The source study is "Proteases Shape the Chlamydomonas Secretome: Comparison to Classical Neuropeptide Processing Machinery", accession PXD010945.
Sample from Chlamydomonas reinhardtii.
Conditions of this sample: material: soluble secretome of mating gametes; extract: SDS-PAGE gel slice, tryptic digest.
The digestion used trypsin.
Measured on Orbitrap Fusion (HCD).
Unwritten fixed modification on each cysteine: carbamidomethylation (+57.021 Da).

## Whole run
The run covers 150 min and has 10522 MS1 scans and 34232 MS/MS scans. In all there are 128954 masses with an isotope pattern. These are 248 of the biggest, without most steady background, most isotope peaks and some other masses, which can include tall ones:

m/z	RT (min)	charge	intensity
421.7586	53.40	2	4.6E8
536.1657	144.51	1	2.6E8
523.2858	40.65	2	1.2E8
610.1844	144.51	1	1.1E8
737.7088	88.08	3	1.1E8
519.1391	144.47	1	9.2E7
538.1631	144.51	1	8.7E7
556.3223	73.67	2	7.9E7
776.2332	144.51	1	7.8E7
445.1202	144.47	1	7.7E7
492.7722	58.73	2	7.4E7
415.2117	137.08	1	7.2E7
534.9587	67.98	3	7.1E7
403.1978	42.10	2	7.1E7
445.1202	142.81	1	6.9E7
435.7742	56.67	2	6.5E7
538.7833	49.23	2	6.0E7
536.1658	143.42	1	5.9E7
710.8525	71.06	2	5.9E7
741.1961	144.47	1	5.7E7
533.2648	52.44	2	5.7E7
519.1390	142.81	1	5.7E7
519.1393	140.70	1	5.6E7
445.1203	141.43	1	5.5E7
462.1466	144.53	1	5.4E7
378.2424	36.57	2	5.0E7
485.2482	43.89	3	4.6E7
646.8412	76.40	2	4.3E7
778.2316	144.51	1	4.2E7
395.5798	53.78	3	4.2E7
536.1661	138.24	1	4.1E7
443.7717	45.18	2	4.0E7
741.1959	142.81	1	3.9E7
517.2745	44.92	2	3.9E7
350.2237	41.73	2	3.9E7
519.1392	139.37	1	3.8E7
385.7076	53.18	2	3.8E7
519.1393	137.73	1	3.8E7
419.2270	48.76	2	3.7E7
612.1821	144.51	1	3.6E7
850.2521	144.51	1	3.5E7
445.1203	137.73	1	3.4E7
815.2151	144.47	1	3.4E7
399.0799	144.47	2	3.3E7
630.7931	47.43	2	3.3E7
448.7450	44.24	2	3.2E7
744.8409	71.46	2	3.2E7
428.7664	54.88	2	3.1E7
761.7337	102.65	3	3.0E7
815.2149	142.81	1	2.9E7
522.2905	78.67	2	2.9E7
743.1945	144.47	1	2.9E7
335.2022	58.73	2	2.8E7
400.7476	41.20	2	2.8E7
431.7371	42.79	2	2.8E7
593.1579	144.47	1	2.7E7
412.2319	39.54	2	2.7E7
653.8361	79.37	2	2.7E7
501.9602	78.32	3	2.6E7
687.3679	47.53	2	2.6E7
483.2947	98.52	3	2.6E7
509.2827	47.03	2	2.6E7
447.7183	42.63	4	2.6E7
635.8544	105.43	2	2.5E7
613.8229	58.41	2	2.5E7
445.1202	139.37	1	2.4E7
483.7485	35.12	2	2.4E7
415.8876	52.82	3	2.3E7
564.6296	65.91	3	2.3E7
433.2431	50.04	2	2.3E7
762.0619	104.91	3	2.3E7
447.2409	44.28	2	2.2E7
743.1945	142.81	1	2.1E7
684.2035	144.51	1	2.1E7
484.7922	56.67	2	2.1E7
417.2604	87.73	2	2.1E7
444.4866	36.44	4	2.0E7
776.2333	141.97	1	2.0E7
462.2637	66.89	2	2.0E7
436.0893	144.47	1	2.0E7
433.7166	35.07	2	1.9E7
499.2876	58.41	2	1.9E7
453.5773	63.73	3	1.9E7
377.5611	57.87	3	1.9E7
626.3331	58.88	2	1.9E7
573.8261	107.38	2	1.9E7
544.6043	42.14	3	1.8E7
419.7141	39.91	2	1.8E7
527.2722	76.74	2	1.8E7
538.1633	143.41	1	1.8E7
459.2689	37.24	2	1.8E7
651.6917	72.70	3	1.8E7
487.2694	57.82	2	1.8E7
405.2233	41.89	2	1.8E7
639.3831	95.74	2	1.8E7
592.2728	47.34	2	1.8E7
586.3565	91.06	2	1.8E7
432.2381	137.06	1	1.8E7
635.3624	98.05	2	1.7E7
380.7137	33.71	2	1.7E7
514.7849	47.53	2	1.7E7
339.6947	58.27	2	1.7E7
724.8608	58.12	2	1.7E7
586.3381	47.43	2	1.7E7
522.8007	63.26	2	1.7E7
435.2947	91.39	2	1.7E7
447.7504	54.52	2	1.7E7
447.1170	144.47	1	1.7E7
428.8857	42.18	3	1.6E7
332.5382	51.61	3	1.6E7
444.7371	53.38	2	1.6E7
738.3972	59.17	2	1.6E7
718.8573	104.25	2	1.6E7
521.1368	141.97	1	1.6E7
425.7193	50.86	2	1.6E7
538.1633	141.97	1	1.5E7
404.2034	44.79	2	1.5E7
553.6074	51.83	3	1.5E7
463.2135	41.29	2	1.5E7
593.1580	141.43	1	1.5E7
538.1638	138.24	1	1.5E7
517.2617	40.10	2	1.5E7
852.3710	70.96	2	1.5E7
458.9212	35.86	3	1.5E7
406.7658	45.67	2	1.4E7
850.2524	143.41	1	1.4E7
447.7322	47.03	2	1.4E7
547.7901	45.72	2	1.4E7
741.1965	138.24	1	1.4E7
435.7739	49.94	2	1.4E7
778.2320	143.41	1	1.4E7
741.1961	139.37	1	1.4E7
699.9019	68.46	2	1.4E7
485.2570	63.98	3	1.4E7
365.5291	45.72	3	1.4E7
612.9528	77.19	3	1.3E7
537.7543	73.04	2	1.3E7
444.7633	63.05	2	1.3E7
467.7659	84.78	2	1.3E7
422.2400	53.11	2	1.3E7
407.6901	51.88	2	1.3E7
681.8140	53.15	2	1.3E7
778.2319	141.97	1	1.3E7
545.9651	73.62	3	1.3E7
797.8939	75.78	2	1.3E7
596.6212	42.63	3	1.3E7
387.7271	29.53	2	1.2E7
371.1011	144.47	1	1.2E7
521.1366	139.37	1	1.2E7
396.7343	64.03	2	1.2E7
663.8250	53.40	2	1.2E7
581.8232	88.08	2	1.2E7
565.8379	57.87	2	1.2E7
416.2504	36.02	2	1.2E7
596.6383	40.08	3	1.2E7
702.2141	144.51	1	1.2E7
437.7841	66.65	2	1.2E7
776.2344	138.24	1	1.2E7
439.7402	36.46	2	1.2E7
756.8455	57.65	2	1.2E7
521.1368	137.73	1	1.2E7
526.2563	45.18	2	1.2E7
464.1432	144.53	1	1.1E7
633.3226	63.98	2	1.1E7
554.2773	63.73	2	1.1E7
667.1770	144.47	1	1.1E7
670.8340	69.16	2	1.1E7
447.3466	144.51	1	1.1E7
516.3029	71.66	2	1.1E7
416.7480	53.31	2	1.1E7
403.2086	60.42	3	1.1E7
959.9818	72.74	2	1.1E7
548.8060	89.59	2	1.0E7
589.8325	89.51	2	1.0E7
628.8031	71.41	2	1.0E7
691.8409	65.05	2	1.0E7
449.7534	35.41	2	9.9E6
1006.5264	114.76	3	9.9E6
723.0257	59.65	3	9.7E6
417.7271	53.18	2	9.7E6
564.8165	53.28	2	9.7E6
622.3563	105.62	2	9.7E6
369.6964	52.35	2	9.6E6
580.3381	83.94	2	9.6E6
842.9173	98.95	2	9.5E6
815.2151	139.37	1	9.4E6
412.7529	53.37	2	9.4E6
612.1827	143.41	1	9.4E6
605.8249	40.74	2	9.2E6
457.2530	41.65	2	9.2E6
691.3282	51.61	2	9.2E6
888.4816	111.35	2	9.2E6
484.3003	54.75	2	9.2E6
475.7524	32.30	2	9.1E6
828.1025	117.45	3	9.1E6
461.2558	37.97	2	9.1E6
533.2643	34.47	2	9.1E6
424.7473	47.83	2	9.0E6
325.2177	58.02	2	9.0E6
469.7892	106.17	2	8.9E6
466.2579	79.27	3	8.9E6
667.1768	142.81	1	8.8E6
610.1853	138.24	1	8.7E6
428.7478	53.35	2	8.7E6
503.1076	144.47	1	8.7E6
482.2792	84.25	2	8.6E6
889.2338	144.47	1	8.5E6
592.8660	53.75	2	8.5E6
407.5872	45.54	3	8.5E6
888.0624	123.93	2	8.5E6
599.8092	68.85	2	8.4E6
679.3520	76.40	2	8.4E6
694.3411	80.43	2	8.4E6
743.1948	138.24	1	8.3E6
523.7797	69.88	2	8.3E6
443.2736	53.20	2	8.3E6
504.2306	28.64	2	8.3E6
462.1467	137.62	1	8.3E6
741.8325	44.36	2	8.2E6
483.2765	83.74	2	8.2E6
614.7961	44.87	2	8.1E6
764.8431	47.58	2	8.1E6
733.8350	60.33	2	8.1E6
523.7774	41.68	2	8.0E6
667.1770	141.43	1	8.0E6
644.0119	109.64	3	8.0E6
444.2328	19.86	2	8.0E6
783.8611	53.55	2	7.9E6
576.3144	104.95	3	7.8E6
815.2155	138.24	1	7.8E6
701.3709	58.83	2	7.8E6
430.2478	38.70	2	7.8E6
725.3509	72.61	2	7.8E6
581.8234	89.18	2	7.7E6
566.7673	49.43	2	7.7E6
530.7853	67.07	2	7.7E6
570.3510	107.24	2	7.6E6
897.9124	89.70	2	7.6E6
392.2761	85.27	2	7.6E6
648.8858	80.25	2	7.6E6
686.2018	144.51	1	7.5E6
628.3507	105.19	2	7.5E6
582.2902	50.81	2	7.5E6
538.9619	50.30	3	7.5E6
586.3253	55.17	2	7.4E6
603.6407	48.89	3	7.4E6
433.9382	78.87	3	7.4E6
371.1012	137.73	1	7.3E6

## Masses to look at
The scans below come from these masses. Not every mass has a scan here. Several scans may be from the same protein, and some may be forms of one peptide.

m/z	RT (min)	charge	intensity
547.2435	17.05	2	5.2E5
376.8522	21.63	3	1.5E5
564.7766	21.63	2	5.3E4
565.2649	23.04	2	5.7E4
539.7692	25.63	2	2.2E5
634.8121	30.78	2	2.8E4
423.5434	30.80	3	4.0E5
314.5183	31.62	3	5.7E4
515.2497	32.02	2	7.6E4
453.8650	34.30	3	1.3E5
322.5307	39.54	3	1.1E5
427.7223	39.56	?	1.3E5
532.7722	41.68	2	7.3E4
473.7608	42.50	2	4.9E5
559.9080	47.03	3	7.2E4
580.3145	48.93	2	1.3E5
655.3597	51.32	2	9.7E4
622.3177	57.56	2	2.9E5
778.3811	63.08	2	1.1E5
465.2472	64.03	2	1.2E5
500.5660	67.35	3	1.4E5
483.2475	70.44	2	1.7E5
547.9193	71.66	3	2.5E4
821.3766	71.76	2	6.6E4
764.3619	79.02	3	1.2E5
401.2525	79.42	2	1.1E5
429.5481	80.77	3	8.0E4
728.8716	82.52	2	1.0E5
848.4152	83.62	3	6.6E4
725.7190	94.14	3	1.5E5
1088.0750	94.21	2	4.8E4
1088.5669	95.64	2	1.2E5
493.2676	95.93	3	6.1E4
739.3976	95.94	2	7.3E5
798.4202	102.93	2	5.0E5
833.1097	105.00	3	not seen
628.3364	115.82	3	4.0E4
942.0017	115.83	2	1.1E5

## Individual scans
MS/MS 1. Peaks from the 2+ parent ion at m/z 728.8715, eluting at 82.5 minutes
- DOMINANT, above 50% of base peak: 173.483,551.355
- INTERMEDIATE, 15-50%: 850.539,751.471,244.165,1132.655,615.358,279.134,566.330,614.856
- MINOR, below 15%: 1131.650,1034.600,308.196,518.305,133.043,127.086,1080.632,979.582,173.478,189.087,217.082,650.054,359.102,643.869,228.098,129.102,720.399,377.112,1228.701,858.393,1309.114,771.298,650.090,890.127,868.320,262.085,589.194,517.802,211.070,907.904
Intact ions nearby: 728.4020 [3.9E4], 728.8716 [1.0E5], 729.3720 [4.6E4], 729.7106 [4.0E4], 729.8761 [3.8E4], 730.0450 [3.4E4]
Call: DTCTEVSIPPLPK 99%
Protein: Uncharacterized protein (CHLRE_06g306550v5, A0A2K3DRE4)
Identified fragments:
244.165	y2 +PK
551.355	y5 +PPL
751.471	y7 +SI
850.539	y8 +V
979.582	y9 +E
1080.632	y10 +T
217.082	b2 +DT
377.112	b3 +C
129.102	y1-H2O
359.102	b3-H2O
589.194	b5-H2O
189.087	a2
308.196	internal-IPP
133.043	imm(C(cam))

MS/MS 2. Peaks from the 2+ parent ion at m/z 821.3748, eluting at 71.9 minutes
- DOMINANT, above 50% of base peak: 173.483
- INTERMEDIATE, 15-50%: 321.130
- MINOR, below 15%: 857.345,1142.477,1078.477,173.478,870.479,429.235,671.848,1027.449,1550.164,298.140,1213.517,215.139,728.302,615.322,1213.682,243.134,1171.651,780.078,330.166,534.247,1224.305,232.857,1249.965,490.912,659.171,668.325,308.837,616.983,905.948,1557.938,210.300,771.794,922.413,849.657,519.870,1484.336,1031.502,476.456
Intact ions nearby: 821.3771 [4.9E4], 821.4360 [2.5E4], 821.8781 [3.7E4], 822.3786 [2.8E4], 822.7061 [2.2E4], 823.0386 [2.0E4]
Call: VSELADAVEDM(+15.99)YGAR 90%
Protein: Uncharacterized protein (CHLRE_06g306550v5, A0A2K3DRE4)
Identified fragments:
728.302	y6
857.345	y7 +E
1027.449	y9 +AV
1142.477	y10 +D
1213.517	y11 +A
429.235	b4
1078.477	y10-CH4SO
298.140	b3-H2O
668.325	b7-H2O

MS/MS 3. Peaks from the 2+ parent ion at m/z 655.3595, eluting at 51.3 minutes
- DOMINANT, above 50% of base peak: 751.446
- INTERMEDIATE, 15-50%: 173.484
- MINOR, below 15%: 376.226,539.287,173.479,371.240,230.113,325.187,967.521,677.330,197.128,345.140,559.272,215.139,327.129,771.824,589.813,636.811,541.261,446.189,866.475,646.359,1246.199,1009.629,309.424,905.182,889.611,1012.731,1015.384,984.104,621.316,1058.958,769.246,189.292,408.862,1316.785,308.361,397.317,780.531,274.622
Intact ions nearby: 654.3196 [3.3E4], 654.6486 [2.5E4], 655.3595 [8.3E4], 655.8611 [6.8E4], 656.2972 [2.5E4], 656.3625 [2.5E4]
Call: LTQTDPPSVPVR 90%
Protein: Methionine aminopeptidase 2 (CHLRE_16g652100v5, A8J9E6)
Identified fragments:
371.240	y3 +PVR
751.446	y7
376.226	y7(2+)
866.475	y8 +D
967.521	y9 +T
215.139	b2 +LT
559.272	b5 +QTD
539.287	y10-H2O(2+)
589.813	y11-H2O(2+)
197.128	b2-H2O
325.187	b3-H2O
541.261	b5-H2O
646.359	precursor-H2O(2+)
230.113	internal-TQ
327.129	internal-QTD-H2O
345.140	internal-QTD
446.189	internal-TQTD

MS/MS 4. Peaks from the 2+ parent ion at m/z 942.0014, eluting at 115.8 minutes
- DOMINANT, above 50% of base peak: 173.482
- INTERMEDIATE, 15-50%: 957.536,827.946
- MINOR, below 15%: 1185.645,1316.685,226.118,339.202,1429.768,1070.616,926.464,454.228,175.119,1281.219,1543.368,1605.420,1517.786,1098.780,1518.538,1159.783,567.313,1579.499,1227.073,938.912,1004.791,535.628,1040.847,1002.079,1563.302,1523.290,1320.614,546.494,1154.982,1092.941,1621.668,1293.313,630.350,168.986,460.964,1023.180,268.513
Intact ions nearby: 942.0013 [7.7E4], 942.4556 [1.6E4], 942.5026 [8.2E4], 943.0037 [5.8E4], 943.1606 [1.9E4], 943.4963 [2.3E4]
Call: LDPQLMDLPSLTALAER 90%
Protein: Low-CO2 inducible protein LCIC (LciC, Q75NZ1)
Identified fragments:
175.119	y1 +R
957.536	y9
1070.616	y10 +L
1185.645	y11 +D
1316.685	y12 +M
1429.768	y13 +L
827.946	y15(2+) +PQ
454.228	b4
567.313	b5 +L
926.464	b8 +MDL
339.202	internal-PQL

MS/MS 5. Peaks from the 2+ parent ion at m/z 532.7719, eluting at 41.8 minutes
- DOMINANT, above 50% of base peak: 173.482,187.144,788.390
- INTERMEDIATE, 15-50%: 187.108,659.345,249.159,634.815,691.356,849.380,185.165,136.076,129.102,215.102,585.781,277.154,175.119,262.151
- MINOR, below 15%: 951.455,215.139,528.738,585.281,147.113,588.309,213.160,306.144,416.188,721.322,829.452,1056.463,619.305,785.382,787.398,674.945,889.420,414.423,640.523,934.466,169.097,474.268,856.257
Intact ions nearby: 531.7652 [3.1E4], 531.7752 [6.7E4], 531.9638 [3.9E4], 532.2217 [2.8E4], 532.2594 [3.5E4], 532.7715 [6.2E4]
Call: IYEANGELR 99%
Protein: Calcineurin-like phosphoesterase domain-containing protein (CHLRE_03g152900v5, A0A2K3DVT9)
Identified fragments:
175.119	y1 +R
474.268	y4 +GEL
588.309	y5 +N
659.345	y6 +A
788.390	y7 +E
951.455	y8 +Y
277.154	b2 +IY
249.159	a2
136.076	imm(Y)

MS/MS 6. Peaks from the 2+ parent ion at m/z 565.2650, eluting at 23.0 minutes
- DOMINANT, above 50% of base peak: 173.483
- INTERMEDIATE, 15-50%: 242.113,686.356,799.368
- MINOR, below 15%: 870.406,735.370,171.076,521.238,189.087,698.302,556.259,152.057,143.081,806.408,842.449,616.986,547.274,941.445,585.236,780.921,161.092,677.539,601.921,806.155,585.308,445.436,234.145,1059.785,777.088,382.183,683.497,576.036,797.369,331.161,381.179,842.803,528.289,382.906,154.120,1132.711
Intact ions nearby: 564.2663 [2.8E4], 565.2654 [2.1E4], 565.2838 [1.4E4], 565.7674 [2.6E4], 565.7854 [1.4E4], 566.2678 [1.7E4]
Call: STAATLM(+15.99)GM(+15.99)SK 99%
Protein: Translation initiation factor eIF2B subunit alpha (CHLRE_16g687518v5, A0A2K3CW67)
Identified fragments:
234.145	y2 +SK
381.179	y3 +M(+15.99)
585.236	y5 +M(+15.99)G
799.368	y7 +TL
870.406	y8 +A
941.445	y9 +A
189.087	b2 +ST
331.161	b4 +AA
521.238	y5-CH4SO
735.370	y7-CH4SO
806.408	y8-CH4SO
171.076	b2-H2O
242.113	b3-H2O
161.092	a2
556.259	precursor-H2O(2+)

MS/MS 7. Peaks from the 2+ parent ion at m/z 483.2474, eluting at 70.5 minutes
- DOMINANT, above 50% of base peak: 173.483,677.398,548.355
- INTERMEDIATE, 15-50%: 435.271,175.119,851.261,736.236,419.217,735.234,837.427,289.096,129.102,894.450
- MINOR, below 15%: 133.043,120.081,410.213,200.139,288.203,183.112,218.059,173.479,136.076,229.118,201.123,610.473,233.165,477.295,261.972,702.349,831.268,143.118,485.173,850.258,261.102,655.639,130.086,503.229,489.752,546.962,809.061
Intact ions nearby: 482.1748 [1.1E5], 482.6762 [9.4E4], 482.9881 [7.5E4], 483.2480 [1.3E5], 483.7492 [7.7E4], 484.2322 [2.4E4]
Call: AGCELFLR 99%
Protein: Translation initiation factor eIF2B subunit alpha (CHLRE_16g687518v5, A0A2K3CW67)
Identified fragments:
175.119	y1 +R
288.203	y2 +L
435.271	y3 +F
548.355	y4 +L
677.398	y5 +E
837.427	y6 +C
419.217	y6(2+)
894.450	y7 +G
289.096	b3 +AGC
410.213	y6-H2O(2+)
261.102	a3
218.059	internal-GC
120.081	imm(F)
133.043	imm(C(cam))

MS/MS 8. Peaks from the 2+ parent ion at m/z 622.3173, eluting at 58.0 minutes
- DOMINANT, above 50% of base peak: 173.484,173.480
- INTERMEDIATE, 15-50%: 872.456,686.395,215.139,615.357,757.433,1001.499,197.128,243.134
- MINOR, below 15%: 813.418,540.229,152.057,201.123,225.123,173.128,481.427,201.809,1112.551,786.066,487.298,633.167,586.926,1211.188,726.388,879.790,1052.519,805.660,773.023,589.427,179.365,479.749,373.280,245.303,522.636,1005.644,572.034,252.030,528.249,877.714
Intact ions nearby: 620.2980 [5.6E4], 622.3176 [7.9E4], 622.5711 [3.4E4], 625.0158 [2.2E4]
Call: ELEDAAQALQR 99%
Protein: Translation initiation factor eIF2B subunit alpha (CHLRE_16g687518v5, A0A2K3CW67)
Identified fragments:
487.298	y4
615.357	y5 +Q
686.395	y6 +A
757.433	y7 +A
872.456	y8 +D
1001.499	y9 +E
243.134	b2 +EL
225.123	b2-H2O
540.229	b5-H2O
215.139	a2

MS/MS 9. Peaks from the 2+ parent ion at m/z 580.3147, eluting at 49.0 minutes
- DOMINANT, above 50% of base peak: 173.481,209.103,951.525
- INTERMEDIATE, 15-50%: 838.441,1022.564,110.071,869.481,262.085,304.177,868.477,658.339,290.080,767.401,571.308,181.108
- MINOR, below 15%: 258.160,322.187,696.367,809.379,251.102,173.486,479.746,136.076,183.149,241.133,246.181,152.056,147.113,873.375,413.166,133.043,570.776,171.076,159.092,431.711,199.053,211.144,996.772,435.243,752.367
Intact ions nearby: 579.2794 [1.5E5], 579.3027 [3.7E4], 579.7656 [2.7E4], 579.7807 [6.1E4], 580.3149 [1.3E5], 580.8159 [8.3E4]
Call: HALAAFTTATR 99%
Protein: Uncharacterized protein (CHLRE_01g036400v5, A0A2K3E787)
Identified fragments:
696.367	y6
767.401	y7 +A
838.441	y8 +A
951.525	y9 +L
1022.564	y10 +A
209.103	b2 +HA
322.187	b3 +L
304.177	b3-H2O
181.108	a2
571.308	precursor-H2O(2+)
110.071	imm(H)

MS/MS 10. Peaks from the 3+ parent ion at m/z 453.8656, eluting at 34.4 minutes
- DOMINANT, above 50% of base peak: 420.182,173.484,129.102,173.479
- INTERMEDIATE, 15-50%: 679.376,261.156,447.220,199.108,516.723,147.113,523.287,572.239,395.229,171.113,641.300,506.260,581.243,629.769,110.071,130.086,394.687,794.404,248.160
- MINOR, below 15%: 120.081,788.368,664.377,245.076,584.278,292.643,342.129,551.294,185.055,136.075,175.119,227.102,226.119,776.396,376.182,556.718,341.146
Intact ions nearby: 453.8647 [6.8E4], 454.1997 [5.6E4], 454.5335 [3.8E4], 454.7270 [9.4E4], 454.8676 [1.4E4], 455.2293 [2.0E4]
Call: TPEDEFGHADGGK 99%
Protein: Crossover junction endonuclease MUS81-like HHH domain-containing protein (CHLRE_09g388726v5, A0A2K3DDZ0)
Identified fragments:
147.113	y1 +K
261.156	y3 +GG
376.182	y4 +D
447.220	y5 +A
584.278	y6 +H
292.643	y6(2+)
641.300	y7 +G
788.368	y8 +F
394.687	y8(2+)
516.723	y10(2+) +DE
581.243	y11(2+) +E
629.769	y12(2+) +P
420.182	y12(3+)
199.108	b2 +TP
129.102	y1-H2O
130.086	y1-NH3
572.239	y11-H2O(2+)
171.113	a2
342.129	internal-PED
110.071	imm(H)
120.081	imm(F)

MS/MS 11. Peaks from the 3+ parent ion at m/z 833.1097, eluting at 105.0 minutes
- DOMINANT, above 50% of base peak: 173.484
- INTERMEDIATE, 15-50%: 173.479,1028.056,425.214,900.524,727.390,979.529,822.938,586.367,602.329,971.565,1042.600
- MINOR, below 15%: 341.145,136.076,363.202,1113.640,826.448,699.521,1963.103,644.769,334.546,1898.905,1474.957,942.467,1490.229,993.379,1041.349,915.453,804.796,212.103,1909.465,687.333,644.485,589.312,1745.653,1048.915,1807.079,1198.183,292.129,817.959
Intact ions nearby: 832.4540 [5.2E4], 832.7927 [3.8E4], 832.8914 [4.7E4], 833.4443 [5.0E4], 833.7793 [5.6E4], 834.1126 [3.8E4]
Call: AAATGAPPPAPAAPAGDAAASNLANLLR 90%
Protein: WH1 domain-containing protein (CHLRE_07g339250v5, A0A2K3DKF3)
Identified fragments:
586.367	y5
900.524	y8 +SNL
971.565	y9 +A
1042.600	y10 +A
1113.640	y11 +A
727.390	y15(2+)
979.529	y21(2+)
1028.056	y22(2+) +P
425.214	b6-H2O
341.145	internal-PAGD
363.202	internal-APPP

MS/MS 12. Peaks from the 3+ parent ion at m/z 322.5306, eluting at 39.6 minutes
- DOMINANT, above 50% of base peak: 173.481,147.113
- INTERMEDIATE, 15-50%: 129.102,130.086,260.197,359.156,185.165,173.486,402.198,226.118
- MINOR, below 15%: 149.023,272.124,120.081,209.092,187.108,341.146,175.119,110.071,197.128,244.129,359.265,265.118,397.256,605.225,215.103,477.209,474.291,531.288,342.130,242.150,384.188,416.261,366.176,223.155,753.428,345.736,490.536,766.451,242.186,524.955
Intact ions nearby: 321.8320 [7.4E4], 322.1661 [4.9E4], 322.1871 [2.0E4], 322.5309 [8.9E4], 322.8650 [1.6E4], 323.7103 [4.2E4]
Call: VIQEVHIK 95%
Protein: Calcineurin-like phosphoesterase domain-containing protein (CHLRE_03g152900v5, A0A2K3DVT9)
Identified fragments:
147.113	y1 +K
260.197	y2 +I
397.256	y3 +H
753.428	y6 +QEV
129.102	y1-H2O
130.086	y1-NH3
242.186	y2-H2O
185.165	a2
366.176	internal-EVH
110.071	imm(H)
Looks chimeric with: DKDMDVLK/3 at m/z 321.83, with b2 244.129, b3 359.156, y3 359.265, y4 474.291, b5 605.225

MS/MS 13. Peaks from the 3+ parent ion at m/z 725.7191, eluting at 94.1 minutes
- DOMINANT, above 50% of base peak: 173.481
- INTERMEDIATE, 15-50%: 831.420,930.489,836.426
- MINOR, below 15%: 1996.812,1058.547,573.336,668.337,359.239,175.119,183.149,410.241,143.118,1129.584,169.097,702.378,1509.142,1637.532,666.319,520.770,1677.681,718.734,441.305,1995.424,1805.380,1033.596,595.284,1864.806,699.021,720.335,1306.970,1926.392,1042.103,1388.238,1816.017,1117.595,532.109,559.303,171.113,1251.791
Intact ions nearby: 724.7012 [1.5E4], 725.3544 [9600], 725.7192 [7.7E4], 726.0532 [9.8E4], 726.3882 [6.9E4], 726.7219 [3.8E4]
Call: AVAPSNGAPAPLAQVEEVDIAR 99%
Protein: Low-CO2 inducible protein LCIC (LciC, Q75NZ1)
Identified fragments:
175.119	y1 +R
359.239	y3 +IA
573.336	y5 +VD
702.378	y6 +E
831.420	y7 +E
930.489	y8 +V
1058.547	y9 +Q
1129.584	y10 +A
171.113	b2 +AV
668.337	b8
836.426	b10 +PA
1117.595	b13 +PLA
520.770	y9-H2O(2+)
143.118	a2
169.097	internal-AP
410.241	internal-PLAQ

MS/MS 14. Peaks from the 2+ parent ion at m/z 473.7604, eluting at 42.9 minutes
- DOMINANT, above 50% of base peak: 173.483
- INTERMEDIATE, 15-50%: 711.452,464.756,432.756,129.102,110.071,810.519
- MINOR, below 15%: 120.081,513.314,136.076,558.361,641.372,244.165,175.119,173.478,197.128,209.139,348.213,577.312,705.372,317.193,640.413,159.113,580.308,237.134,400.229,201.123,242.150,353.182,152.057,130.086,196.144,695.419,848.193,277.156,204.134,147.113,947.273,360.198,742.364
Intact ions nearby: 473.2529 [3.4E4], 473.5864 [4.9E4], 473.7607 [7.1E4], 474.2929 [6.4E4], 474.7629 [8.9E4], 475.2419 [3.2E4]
Call: QLQLM(+15.99)AAR 99%
Protein: Low-CO2 inducible protein LCIC (LciC, Q75NZ1)
Identified fragments:
175.119	y1 +R
317.193	y3 +AA
577.312	y5 +LM(+15.99)
705.372	y6 +Q
242.150	b2 +QL
400.229	y4-CH4SO
513.314	y5-CH4SO
641.372	y6-CH4SO
353.182	b3-NH3
464.756	precursor-H2O(2+)

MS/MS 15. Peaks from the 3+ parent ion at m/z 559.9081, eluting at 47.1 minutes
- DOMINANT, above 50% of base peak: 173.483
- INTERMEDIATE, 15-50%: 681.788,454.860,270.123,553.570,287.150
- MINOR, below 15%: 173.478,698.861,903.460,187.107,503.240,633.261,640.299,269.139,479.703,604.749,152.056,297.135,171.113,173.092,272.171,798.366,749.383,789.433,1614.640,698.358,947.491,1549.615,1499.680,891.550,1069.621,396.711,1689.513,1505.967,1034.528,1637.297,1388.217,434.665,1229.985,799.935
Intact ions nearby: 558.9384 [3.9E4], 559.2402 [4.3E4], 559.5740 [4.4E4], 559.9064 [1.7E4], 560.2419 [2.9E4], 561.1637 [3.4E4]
Call: QWPGSYCGTHACPR selected as M+1 99%
Protein: Uncharacterized protein (CHLRE_06g306550v5, A0A2K3DRE4)
Identified fragments:
272.171	y2 +PR
503.240	y4 +AC
640.299	y5 +H
798.366	y7 +GT
479.703	y8(2+) +C
604.749	y10(2+) +SY
633.261	y11(2+) +G
681.788	y12(2+) +P
454.860	y12(3+)
297.135	b2-H2O
287.150	a2
553.570	precursor-H2O(3+)

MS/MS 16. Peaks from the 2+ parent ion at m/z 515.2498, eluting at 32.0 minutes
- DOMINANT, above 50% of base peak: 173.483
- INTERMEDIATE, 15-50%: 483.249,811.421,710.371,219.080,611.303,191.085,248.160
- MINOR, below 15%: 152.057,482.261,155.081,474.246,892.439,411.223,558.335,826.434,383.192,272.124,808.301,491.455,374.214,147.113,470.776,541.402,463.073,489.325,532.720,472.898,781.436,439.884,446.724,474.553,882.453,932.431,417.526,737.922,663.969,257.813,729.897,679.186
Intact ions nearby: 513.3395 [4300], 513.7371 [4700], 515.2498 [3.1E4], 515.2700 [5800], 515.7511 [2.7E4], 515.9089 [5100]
Call: M(+15.99)ATVEAYTK 99%
Protein: cGMP-dependent protein kinase (CL-PK2, Q9FXQ0)
Identified fragments:
147.113	y1 +K
248.160	y2 +T
411.223	y3 +Y
482.261	y4 +A
611.303	y5 +E
710.371	y6 +V
811.421	y7 +T
882.453	y8 +A
219.080	b2 +M(+15.99)A
155.081	b2-CH4SO
191.085	a2
483.249	precursor-CH4SO(2+)

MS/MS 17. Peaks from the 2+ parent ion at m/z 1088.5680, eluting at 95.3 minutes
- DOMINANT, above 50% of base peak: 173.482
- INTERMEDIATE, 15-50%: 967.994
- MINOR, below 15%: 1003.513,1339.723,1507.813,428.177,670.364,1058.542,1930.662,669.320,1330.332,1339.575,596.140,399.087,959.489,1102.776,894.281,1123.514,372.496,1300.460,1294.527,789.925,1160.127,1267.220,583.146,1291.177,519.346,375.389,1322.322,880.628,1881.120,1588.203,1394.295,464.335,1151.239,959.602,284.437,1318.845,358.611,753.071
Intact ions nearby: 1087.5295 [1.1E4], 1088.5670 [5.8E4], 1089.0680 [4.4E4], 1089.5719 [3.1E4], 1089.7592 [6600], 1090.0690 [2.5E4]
Call: AVAPSN(+0.98)GAPAPLAQVEEVDIAR 80%
Protein: Low-CO2 inducible protein LCIC (LciC, Q75NZ1), if the peptide is right
Identified fragments:
1058.542	y9
1339.723	y12 +PLA
670.364	y12(2+)
1507.813	y14 +PA
789.925	y15(2+) +A
967.994	y19(2+)
1003.513	y20(2+) +A
669.320	b8
959.489	y19-NH3(2+)
428.177	internal-PSN(+0.98)GA

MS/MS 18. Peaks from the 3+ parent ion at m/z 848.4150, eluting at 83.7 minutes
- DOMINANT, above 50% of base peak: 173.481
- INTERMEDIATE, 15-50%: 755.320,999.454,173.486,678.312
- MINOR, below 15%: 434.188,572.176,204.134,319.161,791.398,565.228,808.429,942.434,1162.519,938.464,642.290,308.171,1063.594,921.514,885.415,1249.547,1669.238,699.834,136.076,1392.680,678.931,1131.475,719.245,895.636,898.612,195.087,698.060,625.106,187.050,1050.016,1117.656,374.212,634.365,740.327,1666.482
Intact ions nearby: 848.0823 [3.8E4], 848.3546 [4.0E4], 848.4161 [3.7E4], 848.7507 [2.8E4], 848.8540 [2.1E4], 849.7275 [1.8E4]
Call: GHIVNISSIAATESYGGGSVYCATK selected as M+1 99%
Protein: Uncharacterized protein (CHLRE_01g036400v5, A0A2K3E787)
Identified fragments:
642.290	y5
885.415	y8 +GSV
942.434	y9 +G
999.454	y10 +G
1162.519	y11 +Y
1249.547	y12 +S
740.327	y14(2+) +TE
195.087	b2 +GH
308.171	b3 +I
634.365	b6 +VNI
808.429	b8 +SS
921.514	b9 +I
1063.594	b11 +AA
791.398	b8-NH3
136.076	imm(Y)

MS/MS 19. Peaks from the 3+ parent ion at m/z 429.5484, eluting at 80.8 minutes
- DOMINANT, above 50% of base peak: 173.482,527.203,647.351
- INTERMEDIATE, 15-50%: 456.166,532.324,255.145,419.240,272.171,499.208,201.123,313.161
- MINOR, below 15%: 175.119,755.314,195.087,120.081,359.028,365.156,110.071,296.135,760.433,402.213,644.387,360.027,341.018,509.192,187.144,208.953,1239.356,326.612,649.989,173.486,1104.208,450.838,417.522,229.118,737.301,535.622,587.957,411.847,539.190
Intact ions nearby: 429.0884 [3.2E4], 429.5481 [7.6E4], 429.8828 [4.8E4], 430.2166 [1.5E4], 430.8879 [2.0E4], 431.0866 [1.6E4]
Call: HGTCALDLFPR 99%
Protein: Uncharacterized protein (CHLRE_06g306550v5, A0A2K3DRE4)
Identified fragments:
175.119	y1 +R
272.171	y2 +P
419.240	y3 +F
532.324	y4 +L
647.351	y5 +D
760.433	y6 +L
195.087	b2 +HG
296.135	b3 +T
456.166	b4 +C
527.203	b5 +A
755.314	b7 +LD
255.145	y2-NH3
402.213	y3-NH3
509.192	b5-H2O
737.301	b7-H2O
499.208	a5
201.123	internal-LD-CO
229.118	internal-LD
110.071	imm(H)
120.081	imm(F)

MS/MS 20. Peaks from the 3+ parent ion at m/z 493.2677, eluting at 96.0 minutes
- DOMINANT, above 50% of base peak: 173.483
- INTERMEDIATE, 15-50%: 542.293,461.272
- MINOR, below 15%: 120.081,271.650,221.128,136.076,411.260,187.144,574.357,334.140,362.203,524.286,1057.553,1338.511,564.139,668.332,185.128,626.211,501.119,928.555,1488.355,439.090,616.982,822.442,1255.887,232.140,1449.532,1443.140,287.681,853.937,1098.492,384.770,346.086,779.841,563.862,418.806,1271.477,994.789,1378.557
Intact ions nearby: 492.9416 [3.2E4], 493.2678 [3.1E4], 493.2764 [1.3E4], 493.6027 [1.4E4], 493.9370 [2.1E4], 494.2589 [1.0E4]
Call: IAAFDLDGTLVNTK 90%
Protein: Crossover junction endonuclease MUS81-like HHH domain-containing protein (CHLRE_09g388726v5, A0A2K3DDZ0)
Identified fragments:
362.203	y3 +NTK
461.272	y4 +V
574.357	y5 +L
287.681	y5(2+)
185.128	b2 +IA
1057.553	y10-H2O
120.081	imm(F)

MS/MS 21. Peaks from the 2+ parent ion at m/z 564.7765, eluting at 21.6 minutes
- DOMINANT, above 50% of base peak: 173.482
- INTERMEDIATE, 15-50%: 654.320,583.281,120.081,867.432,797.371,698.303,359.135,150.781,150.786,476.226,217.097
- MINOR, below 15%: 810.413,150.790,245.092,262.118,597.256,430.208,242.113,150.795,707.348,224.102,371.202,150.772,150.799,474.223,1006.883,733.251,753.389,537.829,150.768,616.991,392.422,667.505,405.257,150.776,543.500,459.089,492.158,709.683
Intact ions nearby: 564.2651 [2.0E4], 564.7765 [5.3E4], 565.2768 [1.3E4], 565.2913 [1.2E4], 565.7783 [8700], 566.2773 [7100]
Call: FNGGVAPDHSK 99%
Protein: Crossover junction endonuclease MUS81-like HHH domain-containing protein (CHLRE_09g388726v5, A0A2K3DDZ0)
Identified fragments:
371.202	y3 +HSK
583.281	y5 +PD
654.320	y6 +A
753.389	y7 +V
810.413	y8 +G
867.432	y9 +G
262.118	b2 +FN
245.092	b2-NH3
359.135	b4-NH3
120.081	imm(F)

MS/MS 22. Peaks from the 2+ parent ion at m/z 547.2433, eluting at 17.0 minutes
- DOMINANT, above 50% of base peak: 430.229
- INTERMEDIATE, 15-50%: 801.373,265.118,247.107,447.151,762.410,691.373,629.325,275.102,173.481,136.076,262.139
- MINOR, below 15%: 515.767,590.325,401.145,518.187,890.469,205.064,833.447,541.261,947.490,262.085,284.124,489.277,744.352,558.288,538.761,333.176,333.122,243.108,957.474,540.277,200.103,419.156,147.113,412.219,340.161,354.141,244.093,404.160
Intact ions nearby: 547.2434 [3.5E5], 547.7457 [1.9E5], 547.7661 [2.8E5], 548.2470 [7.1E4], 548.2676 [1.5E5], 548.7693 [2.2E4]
Call: EYGDAQPADK 99%
Protein: Crossover junction endonuclease MUS81-like HHH domain-containing protein (CHLRE_09g388726v5, A0A2K3DDZ0)
Identified fragments:
147.113	y1 +K
262.139	y2 +D
333.176	y3 +A
430.229	y4 +P
558.288	y5 +Q
629.325	y6 +A
744.352	y7 +D
801.373	y8 +G
412.219	y4-H2O
540.277	y5-H2O
541.261	y5-NH3
275.102	b2-H2O
447.151	b4-H2O
518.187	b5-H2O
265.118	a2
200.103	internal-AQ
244.093	internal-GDA
284.124	internal-PAD
136.076	imm(Y)
Looks chimeric with: M(+15.99)GGAATTGTVGR/2 at m/z 547.77, with b2 205.064, b3 262.085, b4 333.122, b5 404.160, y5 489.277, y6 590.325, y7 691.373, y8 762.410, y9 833.447, y10 890.469, y11 947.490

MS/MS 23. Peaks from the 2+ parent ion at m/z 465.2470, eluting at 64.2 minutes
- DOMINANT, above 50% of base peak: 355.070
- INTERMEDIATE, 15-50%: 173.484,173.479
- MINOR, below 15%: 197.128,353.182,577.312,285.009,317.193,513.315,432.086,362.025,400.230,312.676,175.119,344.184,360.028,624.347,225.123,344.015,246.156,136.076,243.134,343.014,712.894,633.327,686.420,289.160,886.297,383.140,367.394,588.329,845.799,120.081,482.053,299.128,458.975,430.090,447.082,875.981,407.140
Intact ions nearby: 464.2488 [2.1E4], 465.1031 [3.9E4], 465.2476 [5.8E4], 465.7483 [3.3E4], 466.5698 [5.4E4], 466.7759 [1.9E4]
Relative to scan 14, the neutral mass is about 17.03 Da lighter. Recurring here: scan 14's y1, y3 and y5. Shifted by that mass: that scan's b2 to 225.123.
Call: (-17.03)-QLQLM(+15.99)AAR 99%
Protein: Low-CO2 inducible protein LCIC (LciC, Q75NZ1)
Identified fragments:
175.119	y1 +R
246.156	y2 +A
317.193	y3 +A
577.312	y5 +LM(+15.99)
289.160	y5(2+)
225.123	b2 +(-17.03)-QL
353.182	b3 +Q
400.230	y4-CH4SO
513.315	y5-CH4SO
197.128	a2

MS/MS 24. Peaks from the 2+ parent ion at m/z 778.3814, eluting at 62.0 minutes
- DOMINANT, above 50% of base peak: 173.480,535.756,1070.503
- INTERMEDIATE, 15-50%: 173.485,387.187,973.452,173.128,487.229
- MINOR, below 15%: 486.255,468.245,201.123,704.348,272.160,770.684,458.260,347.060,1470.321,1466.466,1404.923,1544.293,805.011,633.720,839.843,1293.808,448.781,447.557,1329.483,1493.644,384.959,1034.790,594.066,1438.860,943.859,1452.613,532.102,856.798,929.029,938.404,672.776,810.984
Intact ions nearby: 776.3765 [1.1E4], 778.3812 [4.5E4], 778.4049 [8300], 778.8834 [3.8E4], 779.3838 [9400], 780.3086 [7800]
Call: SLADVPPGDICAGQR 90%
Protein: Low-CO2 inducible protein LCIC (LciC, Q75NZ1)
Identified fragments:
704.348	y6
973.452	y9 +PGD
487.229	y9(2+)
1070.503	y10 +P
535.756	y10(2+)
201.123	b2 +SL
272.160	b3 +A
387.187	b4 +D
486.255	b5 +V
468.245	b5-H2O
173.128	a2
458.260	a5

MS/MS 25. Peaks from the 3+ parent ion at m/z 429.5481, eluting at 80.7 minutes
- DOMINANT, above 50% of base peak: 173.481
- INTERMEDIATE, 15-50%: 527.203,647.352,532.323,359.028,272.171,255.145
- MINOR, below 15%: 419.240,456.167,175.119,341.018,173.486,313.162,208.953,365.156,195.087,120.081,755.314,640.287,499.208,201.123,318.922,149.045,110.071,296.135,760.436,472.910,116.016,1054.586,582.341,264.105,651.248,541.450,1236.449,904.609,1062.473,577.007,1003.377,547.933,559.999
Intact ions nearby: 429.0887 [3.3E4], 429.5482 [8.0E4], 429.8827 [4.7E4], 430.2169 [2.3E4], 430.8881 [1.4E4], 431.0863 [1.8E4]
The same precursor as scan 19 and at about the same time. The peaks in common include that scan's b5, b7, y1, y2, y3, y4, y5 and y6.
Call: HGTCALDLFPR 99%
Protein: Uncharacterized protein (CHLRE_06g306550v5, A0A2K3DRE4)
Identified fragments:
175.119	y1 +R
272.171	y2 +P
419.240	y3 +F
532.323	y4 +L
647.352	y5 +D
760.436	y6 +L
195.087	b2 +HG
296.135	b3 +T
456.167	b4 +C
527.203	b5 +A
264.105	b5(2+)
640.287	b6 +L
755.314	b7 +D
255.145	y2-NH3
499.208	a5
110.071	imm(H)
120.081	imm(F)

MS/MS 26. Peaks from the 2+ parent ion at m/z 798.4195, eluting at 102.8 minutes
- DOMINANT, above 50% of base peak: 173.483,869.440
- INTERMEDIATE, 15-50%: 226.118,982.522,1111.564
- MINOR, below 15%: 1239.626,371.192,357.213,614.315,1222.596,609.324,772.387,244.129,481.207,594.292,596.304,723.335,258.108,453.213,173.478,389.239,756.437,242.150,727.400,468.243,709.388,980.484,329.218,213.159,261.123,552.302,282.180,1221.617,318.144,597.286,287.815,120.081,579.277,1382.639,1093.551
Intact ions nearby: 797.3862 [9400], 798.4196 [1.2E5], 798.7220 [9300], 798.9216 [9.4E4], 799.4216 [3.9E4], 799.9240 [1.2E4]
Call: GSVLQEIPYGYLEK 99%
Protein: Low-CO2 inducible protein LCIC (LciC, Q75NZ1)
Identified fragments:
389.239	y3 +LEK
552.302	y4 +Y
609.324	y5 +G
772.387	y6 +Y
869.440	y7 +P
982.522	y8 +I
1111.564	y9 +E
1239.626	y10 +Q
244.129	b3 +GSV
357.213	b4 +L
614.315	b6 +QE
727.400	b7 +I
1093.551	y9-H2O
1221.617	y10-H2O
1222.596	y10-NH3
226.118	b3-H2O
468.243	b5-NH3
596.304	b6-H2O
597.286	b6-NH3
709.388	b7-H2O
329.218	a4
213.159	internal-VL
242.150	internal-LQ
258.108	internal-QE
261.123	internal-PY
318.144	internal-PYG
371.192	internal-LQE
481.207	internal-PYGY
594.292	internal-PYGYL
723.335	internal-PYGYLE

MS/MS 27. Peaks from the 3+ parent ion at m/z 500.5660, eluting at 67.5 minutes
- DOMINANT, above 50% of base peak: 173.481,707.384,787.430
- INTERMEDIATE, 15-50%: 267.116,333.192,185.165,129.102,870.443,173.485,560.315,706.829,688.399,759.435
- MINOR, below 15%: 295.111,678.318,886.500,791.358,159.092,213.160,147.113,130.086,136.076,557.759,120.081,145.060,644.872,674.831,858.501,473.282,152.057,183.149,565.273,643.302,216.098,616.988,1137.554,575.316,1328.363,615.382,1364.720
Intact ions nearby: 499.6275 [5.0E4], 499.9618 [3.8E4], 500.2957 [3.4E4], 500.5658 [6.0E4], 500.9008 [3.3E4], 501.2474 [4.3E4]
Call: SGAM(+15.99)FAKDDLDWK 99%
Protein: Crossover junction endonuclease MUS81-like HHH domain-containing protein (CHLRE_09g388726v5, A0A2K3DDZ0)
Identified fragments:
147.113	y1 +K
333.192	y2 +W
791.358	y6
1137.554	y9 +FAK
678.318	y11(2+) +AM(+15.99)
706.829	y12(2+) +G
145.060	b2 +SG
216.098	b3 +A
129.102	y1-H2O
130.086	y1-NH3
674.831	y12-CH4SO(2+)
120.081	imm(F)
159.092	imm(W)

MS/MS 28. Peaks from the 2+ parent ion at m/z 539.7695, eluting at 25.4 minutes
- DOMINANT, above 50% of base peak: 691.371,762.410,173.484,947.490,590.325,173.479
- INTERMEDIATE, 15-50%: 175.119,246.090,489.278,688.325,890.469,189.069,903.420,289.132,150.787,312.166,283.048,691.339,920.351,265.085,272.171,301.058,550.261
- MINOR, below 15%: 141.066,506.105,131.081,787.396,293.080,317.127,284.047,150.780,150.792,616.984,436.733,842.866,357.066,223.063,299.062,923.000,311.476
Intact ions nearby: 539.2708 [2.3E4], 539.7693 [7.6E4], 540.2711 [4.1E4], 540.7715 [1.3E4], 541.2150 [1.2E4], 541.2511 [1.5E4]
Call: MGGAATTGTVGR 99%
Protein: Low-CO2 inducible protein LCIC (LciC, Q75NZ1)
Identified fragments:
175.119	y1 +R
489.278	y5
590.325	y6 +T
691.371	y7 +T
762.410	y8 +A
890.469	y10 +GA
947.490	y11 +G
189.069	b2 +MG
246.090	b3 +G
317.127	b4 +A
436.733	y10-H2O(2+)
289.132	a4

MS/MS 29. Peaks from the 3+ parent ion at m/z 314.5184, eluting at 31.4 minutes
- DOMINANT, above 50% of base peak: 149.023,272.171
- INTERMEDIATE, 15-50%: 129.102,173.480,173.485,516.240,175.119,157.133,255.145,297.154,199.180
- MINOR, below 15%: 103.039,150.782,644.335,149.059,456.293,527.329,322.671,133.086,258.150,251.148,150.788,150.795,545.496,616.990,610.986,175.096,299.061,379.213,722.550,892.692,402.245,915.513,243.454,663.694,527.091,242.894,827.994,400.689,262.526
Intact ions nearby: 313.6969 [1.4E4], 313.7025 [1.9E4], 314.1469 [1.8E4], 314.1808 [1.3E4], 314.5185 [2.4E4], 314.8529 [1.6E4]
Call: ALLKDEPR 99%
Protein: cGMP-dependent protein kinase (CL-PK2, Q9FXQ0)
Identified fragments:
175.119	y1 +R
272.171	y2 +P
516.240	y4 +DE
644.335	y5 +K
322.671	y5(2+)
379.213	y6(2+) +L
255.145	y2-NH3
157.133	a2

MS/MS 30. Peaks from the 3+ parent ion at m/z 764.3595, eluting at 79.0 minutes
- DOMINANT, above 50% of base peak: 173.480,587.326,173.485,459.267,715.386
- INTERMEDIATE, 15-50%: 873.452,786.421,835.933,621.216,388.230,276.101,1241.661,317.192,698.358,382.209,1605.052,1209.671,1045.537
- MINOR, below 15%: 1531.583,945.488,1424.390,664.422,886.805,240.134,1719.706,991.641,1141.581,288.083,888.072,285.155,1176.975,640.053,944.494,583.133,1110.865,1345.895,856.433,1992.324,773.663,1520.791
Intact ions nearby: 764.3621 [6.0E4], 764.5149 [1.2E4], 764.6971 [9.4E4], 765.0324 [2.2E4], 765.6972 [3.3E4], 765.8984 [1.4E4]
Call: GDDDAFWDKPVTASAQQAAAAR 99%
Protein: WH1 domain-containing protein (CHLRE_07g339250v5, A0A2K3DKF3)
Identified fragments:
317.192	y3 +AAR
388.230	y4 +A
459.267	y5 +A
587.326	y6 +Q
715.386	y7 +Q
786.421	y8 +A
873.452	y9 +S
944.494	y10 +A
1045.537	y11 +T
1241.661	y13 +PV
835.933	y16(2+) +WDK
288.083	b3 +GDD
621.216	b6 +DAF
698.358	y7-NH3
856.433	y9-NH3
285.155	internal-AAAA

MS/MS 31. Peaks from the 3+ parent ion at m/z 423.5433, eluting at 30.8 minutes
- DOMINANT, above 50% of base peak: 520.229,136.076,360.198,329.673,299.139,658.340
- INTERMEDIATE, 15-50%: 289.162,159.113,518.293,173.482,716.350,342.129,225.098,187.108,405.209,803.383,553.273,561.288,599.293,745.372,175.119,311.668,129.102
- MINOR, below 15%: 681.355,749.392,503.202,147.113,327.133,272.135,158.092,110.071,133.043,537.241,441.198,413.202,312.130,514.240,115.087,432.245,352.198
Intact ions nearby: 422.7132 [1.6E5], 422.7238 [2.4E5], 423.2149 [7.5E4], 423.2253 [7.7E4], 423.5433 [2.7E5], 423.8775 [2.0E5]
Call: AGLSHSPVCAGGR 99%
Protein: Low-CO2 inducible protein LCIC (LciC, Q75NZ1)
Identified fragments:
175.119	y1 +R
289.162	y3 +GG
360.198	y4 +A
520.229	y5 +C
716.350	y7 +PV
803.383	y8 +S
514.240	y10(2+) +SH
599.293	y12(2+) +GL
553.273	b6
749.392	b8 +PV
158.092	y1-NH3
272.135	y3-NH3
503.202	y5-NH3
312.130	internal-SHS
110.071	imm(H)
133.043	imm(C(cam))
Looks chimeric with: VSPEDVAK/2 at m/z 422.72, with y1 147.113, b2 187.108, b4 413.202, y4 432.245, y5 561.288, y6 658.340, y7 745.372

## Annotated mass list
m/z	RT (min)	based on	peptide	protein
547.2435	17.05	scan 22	EYGDAQPADK	Crossover junction endonuclease MUS81-like HHH domain-containing protein (A0A2K3DDZ0)
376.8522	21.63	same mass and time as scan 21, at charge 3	FNGGVAPDHSK	Crossover junction endonuclease MUS81-like HHH domain-containing protein (A0A2K3DDZ0)
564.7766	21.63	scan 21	FNGGVAPDHSK	Crossover junction endonuclease MUS81-like HHH domain-containing protein (A0A2K3DDZ0)
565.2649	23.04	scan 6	STAATLM(+15.99)GM(+15.99)SK	Translation initiation factor eIF2B subunit alpha (A0A2K3CW67)
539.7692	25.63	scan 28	MGGAATTGTVGR	LciC
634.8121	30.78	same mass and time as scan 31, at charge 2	AGLSHSPVCAGGR	LciC
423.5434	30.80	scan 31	AGLSHSPVCAGGR	LciC
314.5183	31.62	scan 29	ALLKDEPR	CL-PK2
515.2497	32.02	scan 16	M(+15.99)ATVEAYTK	CL-PK2
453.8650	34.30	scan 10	TPEDEFGHADGGK	Crossover junction endonuclease MUS81-like HHH domain-containing protein (A0A2K3DDZ0)
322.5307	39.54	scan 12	VIQEVHIK	Calcineurin-like phosphoesterase domain-containing protein (A0A2K3DVT9)
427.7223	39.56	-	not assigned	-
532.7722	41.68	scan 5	IYEANGELR	Calcineurin-like phosphoesterase domain-containing protein (A0A2K3DVT9)
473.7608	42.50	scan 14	QLQLM(+15.99)AAR	LciC
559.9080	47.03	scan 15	QWPGSYCGTHACPR selected as M+1	Uncharacterized protein (A0A2K3DRE4)
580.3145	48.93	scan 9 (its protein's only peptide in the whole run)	HALAAFTTATR	Uncharacterized protein (A0A2K3E787) (rests on one peptide)
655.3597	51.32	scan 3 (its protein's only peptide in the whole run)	LTQTDPPSVPVR	Methionine aminopeptidase 2 (A8J9E6) (rests on one peptide)
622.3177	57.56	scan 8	ELEDAAQALQR	Translation initiation factor eIF2B subunit alpha (A0A2K3CW67)
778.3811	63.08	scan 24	SLADVPPGDICAGQR	LciC
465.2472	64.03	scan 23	(-17.03)-QLQLM(+15.99)AAR	LciC
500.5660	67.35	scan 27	SGAM(+15.99)FAKDDLDWK	Crossover junction endonuclease MUS81-like HHH domain-containing protein (A0A2K3DDZ0)
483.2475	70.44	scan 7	AGCELFLR	Translation initiation factor eIF2B subunit alpha (A0A2K3CW67)
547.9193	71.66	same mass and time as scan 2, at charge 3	VSELADAVEDM(+15.99)YGAR	Uncharacterized protein (A0A2K3DRE4)
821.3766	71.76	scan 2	VSELADAVEDM(+15.99)YGAR	Uncharacterized protein (A0A2K3DRE4)
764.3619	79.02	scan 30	GDDDAFWDKPVTASAQQAAAAR	WH1 domain-containing protein (A0A2K3DKF3)
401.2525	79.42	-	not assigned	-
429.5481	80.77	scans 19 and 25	HGTCALDLFPR	Uncharacterized protein (A0A2K3DRE4)
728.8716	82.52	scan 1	DTCTEVSIPPLPK	Uncharacterized protein (A0A2K3DRE4)
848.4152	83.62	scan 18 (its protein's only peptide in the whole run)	GHIVNISSIAATESYGGGSVYCATK selected as M+1	Uncharacterized protein (A0A2K3E787) (rests on one peptide)
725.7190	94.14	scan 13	AVAPSNGAPAPLAQVEEVDIAR	LciC
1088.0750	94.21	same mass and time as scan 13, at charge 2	AVAPSNGAPAPLAQVEEVDIAR	LciC
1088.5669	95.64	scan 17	AVAPSN(+0.98)GAPAPLAQVEEVDIAR (uncertain)	LciC, if the peptide is right
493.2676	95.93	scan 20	IAAFDLDGTLVNTK	Crossover junction endonuclease MUS81-like HHH domain-containing protein (A0A2K3DDZ0)
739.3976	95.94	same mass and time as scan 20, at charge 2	IAAFDLDGTLVNTK	Crossover junction endonuclease MUS81-like HHH domain-containing protein (A0A2K3DDZ0)
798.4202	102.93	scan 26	GSVLQEIPYGYLEK	LciC
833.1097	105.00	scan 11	AAATGAPPPAPAAPAGDAAASNLANLLR	WH1 domain-containing protein (A0A2K3DKF3)
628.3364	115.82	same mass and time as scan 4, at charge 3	LDPQLMDLPSLTALAER	LciC
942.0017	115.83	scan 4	LDPQLMDLPSLTALAER	LciC

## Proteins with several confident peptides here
- Scans 1, 2, 15, 19 and 25: 4 peptides of Uncharacterized protein (CHLRE_06g306550v5, A0A2K3DRE4). These scans cover residues 16-29, 96-106, 142-156 and 188-200 of its 897 residues.
- Scans 4, 13, 14, 23, 24, 26, 28 and 31: 7 peptides of Low-CO2 inducible protein LCIC (LciC, Q75NZ1). These scans cover residues 51-72, 157-169, 251-267, 342-378 and 380-391 of its 443 residues. Scan 17 may belong here too.
- Scans 5 and 12: 2 peptides of Calcineurin-like phosphoesterase domain-containing protein (CHLRE_03g152900v5, A0A2K3DVT9). These scans cover residues 194-201 and 404-412 of its 465 residues.
- Scans 6, 7 and 8: 3 peptides of Translation initiation factor eIF2B subunit alpha (CHLRE_16g687518v5, A0A2K3CW67). These scans cover residues 68-89 and 99-106 of its 335 residues.
- Scans 9 and 18: 2 peptides of Uncharacterized protein (CHLRE_01g036400v5, A0A2K3E787). These scans cover residues 128-163 of its 250 residues.
- Scans 10, 20, 21, 22 and 27: 5 peptides of Crossover junction endonuclease MUS81-like HHH domain-containing protein (CHLRE_09g388726v5, A0A2K3DDZ0). These scans cover residues 74-110, 192-202 and 233-245 of its 370 residues.
- Scans 11 and 30: 2 peptides of WH1 domain-containing protein (CHLRE_07g339250v5, A0A2K3DKF3). These scans cover residues 175-224 of its 399 residues.
- Scans 16 and 29: 2 peptides of cGMP-dependent protein kinase (CL-PK2, Q9FXQ0). These scans cover residues 253-269 of its 718 residues.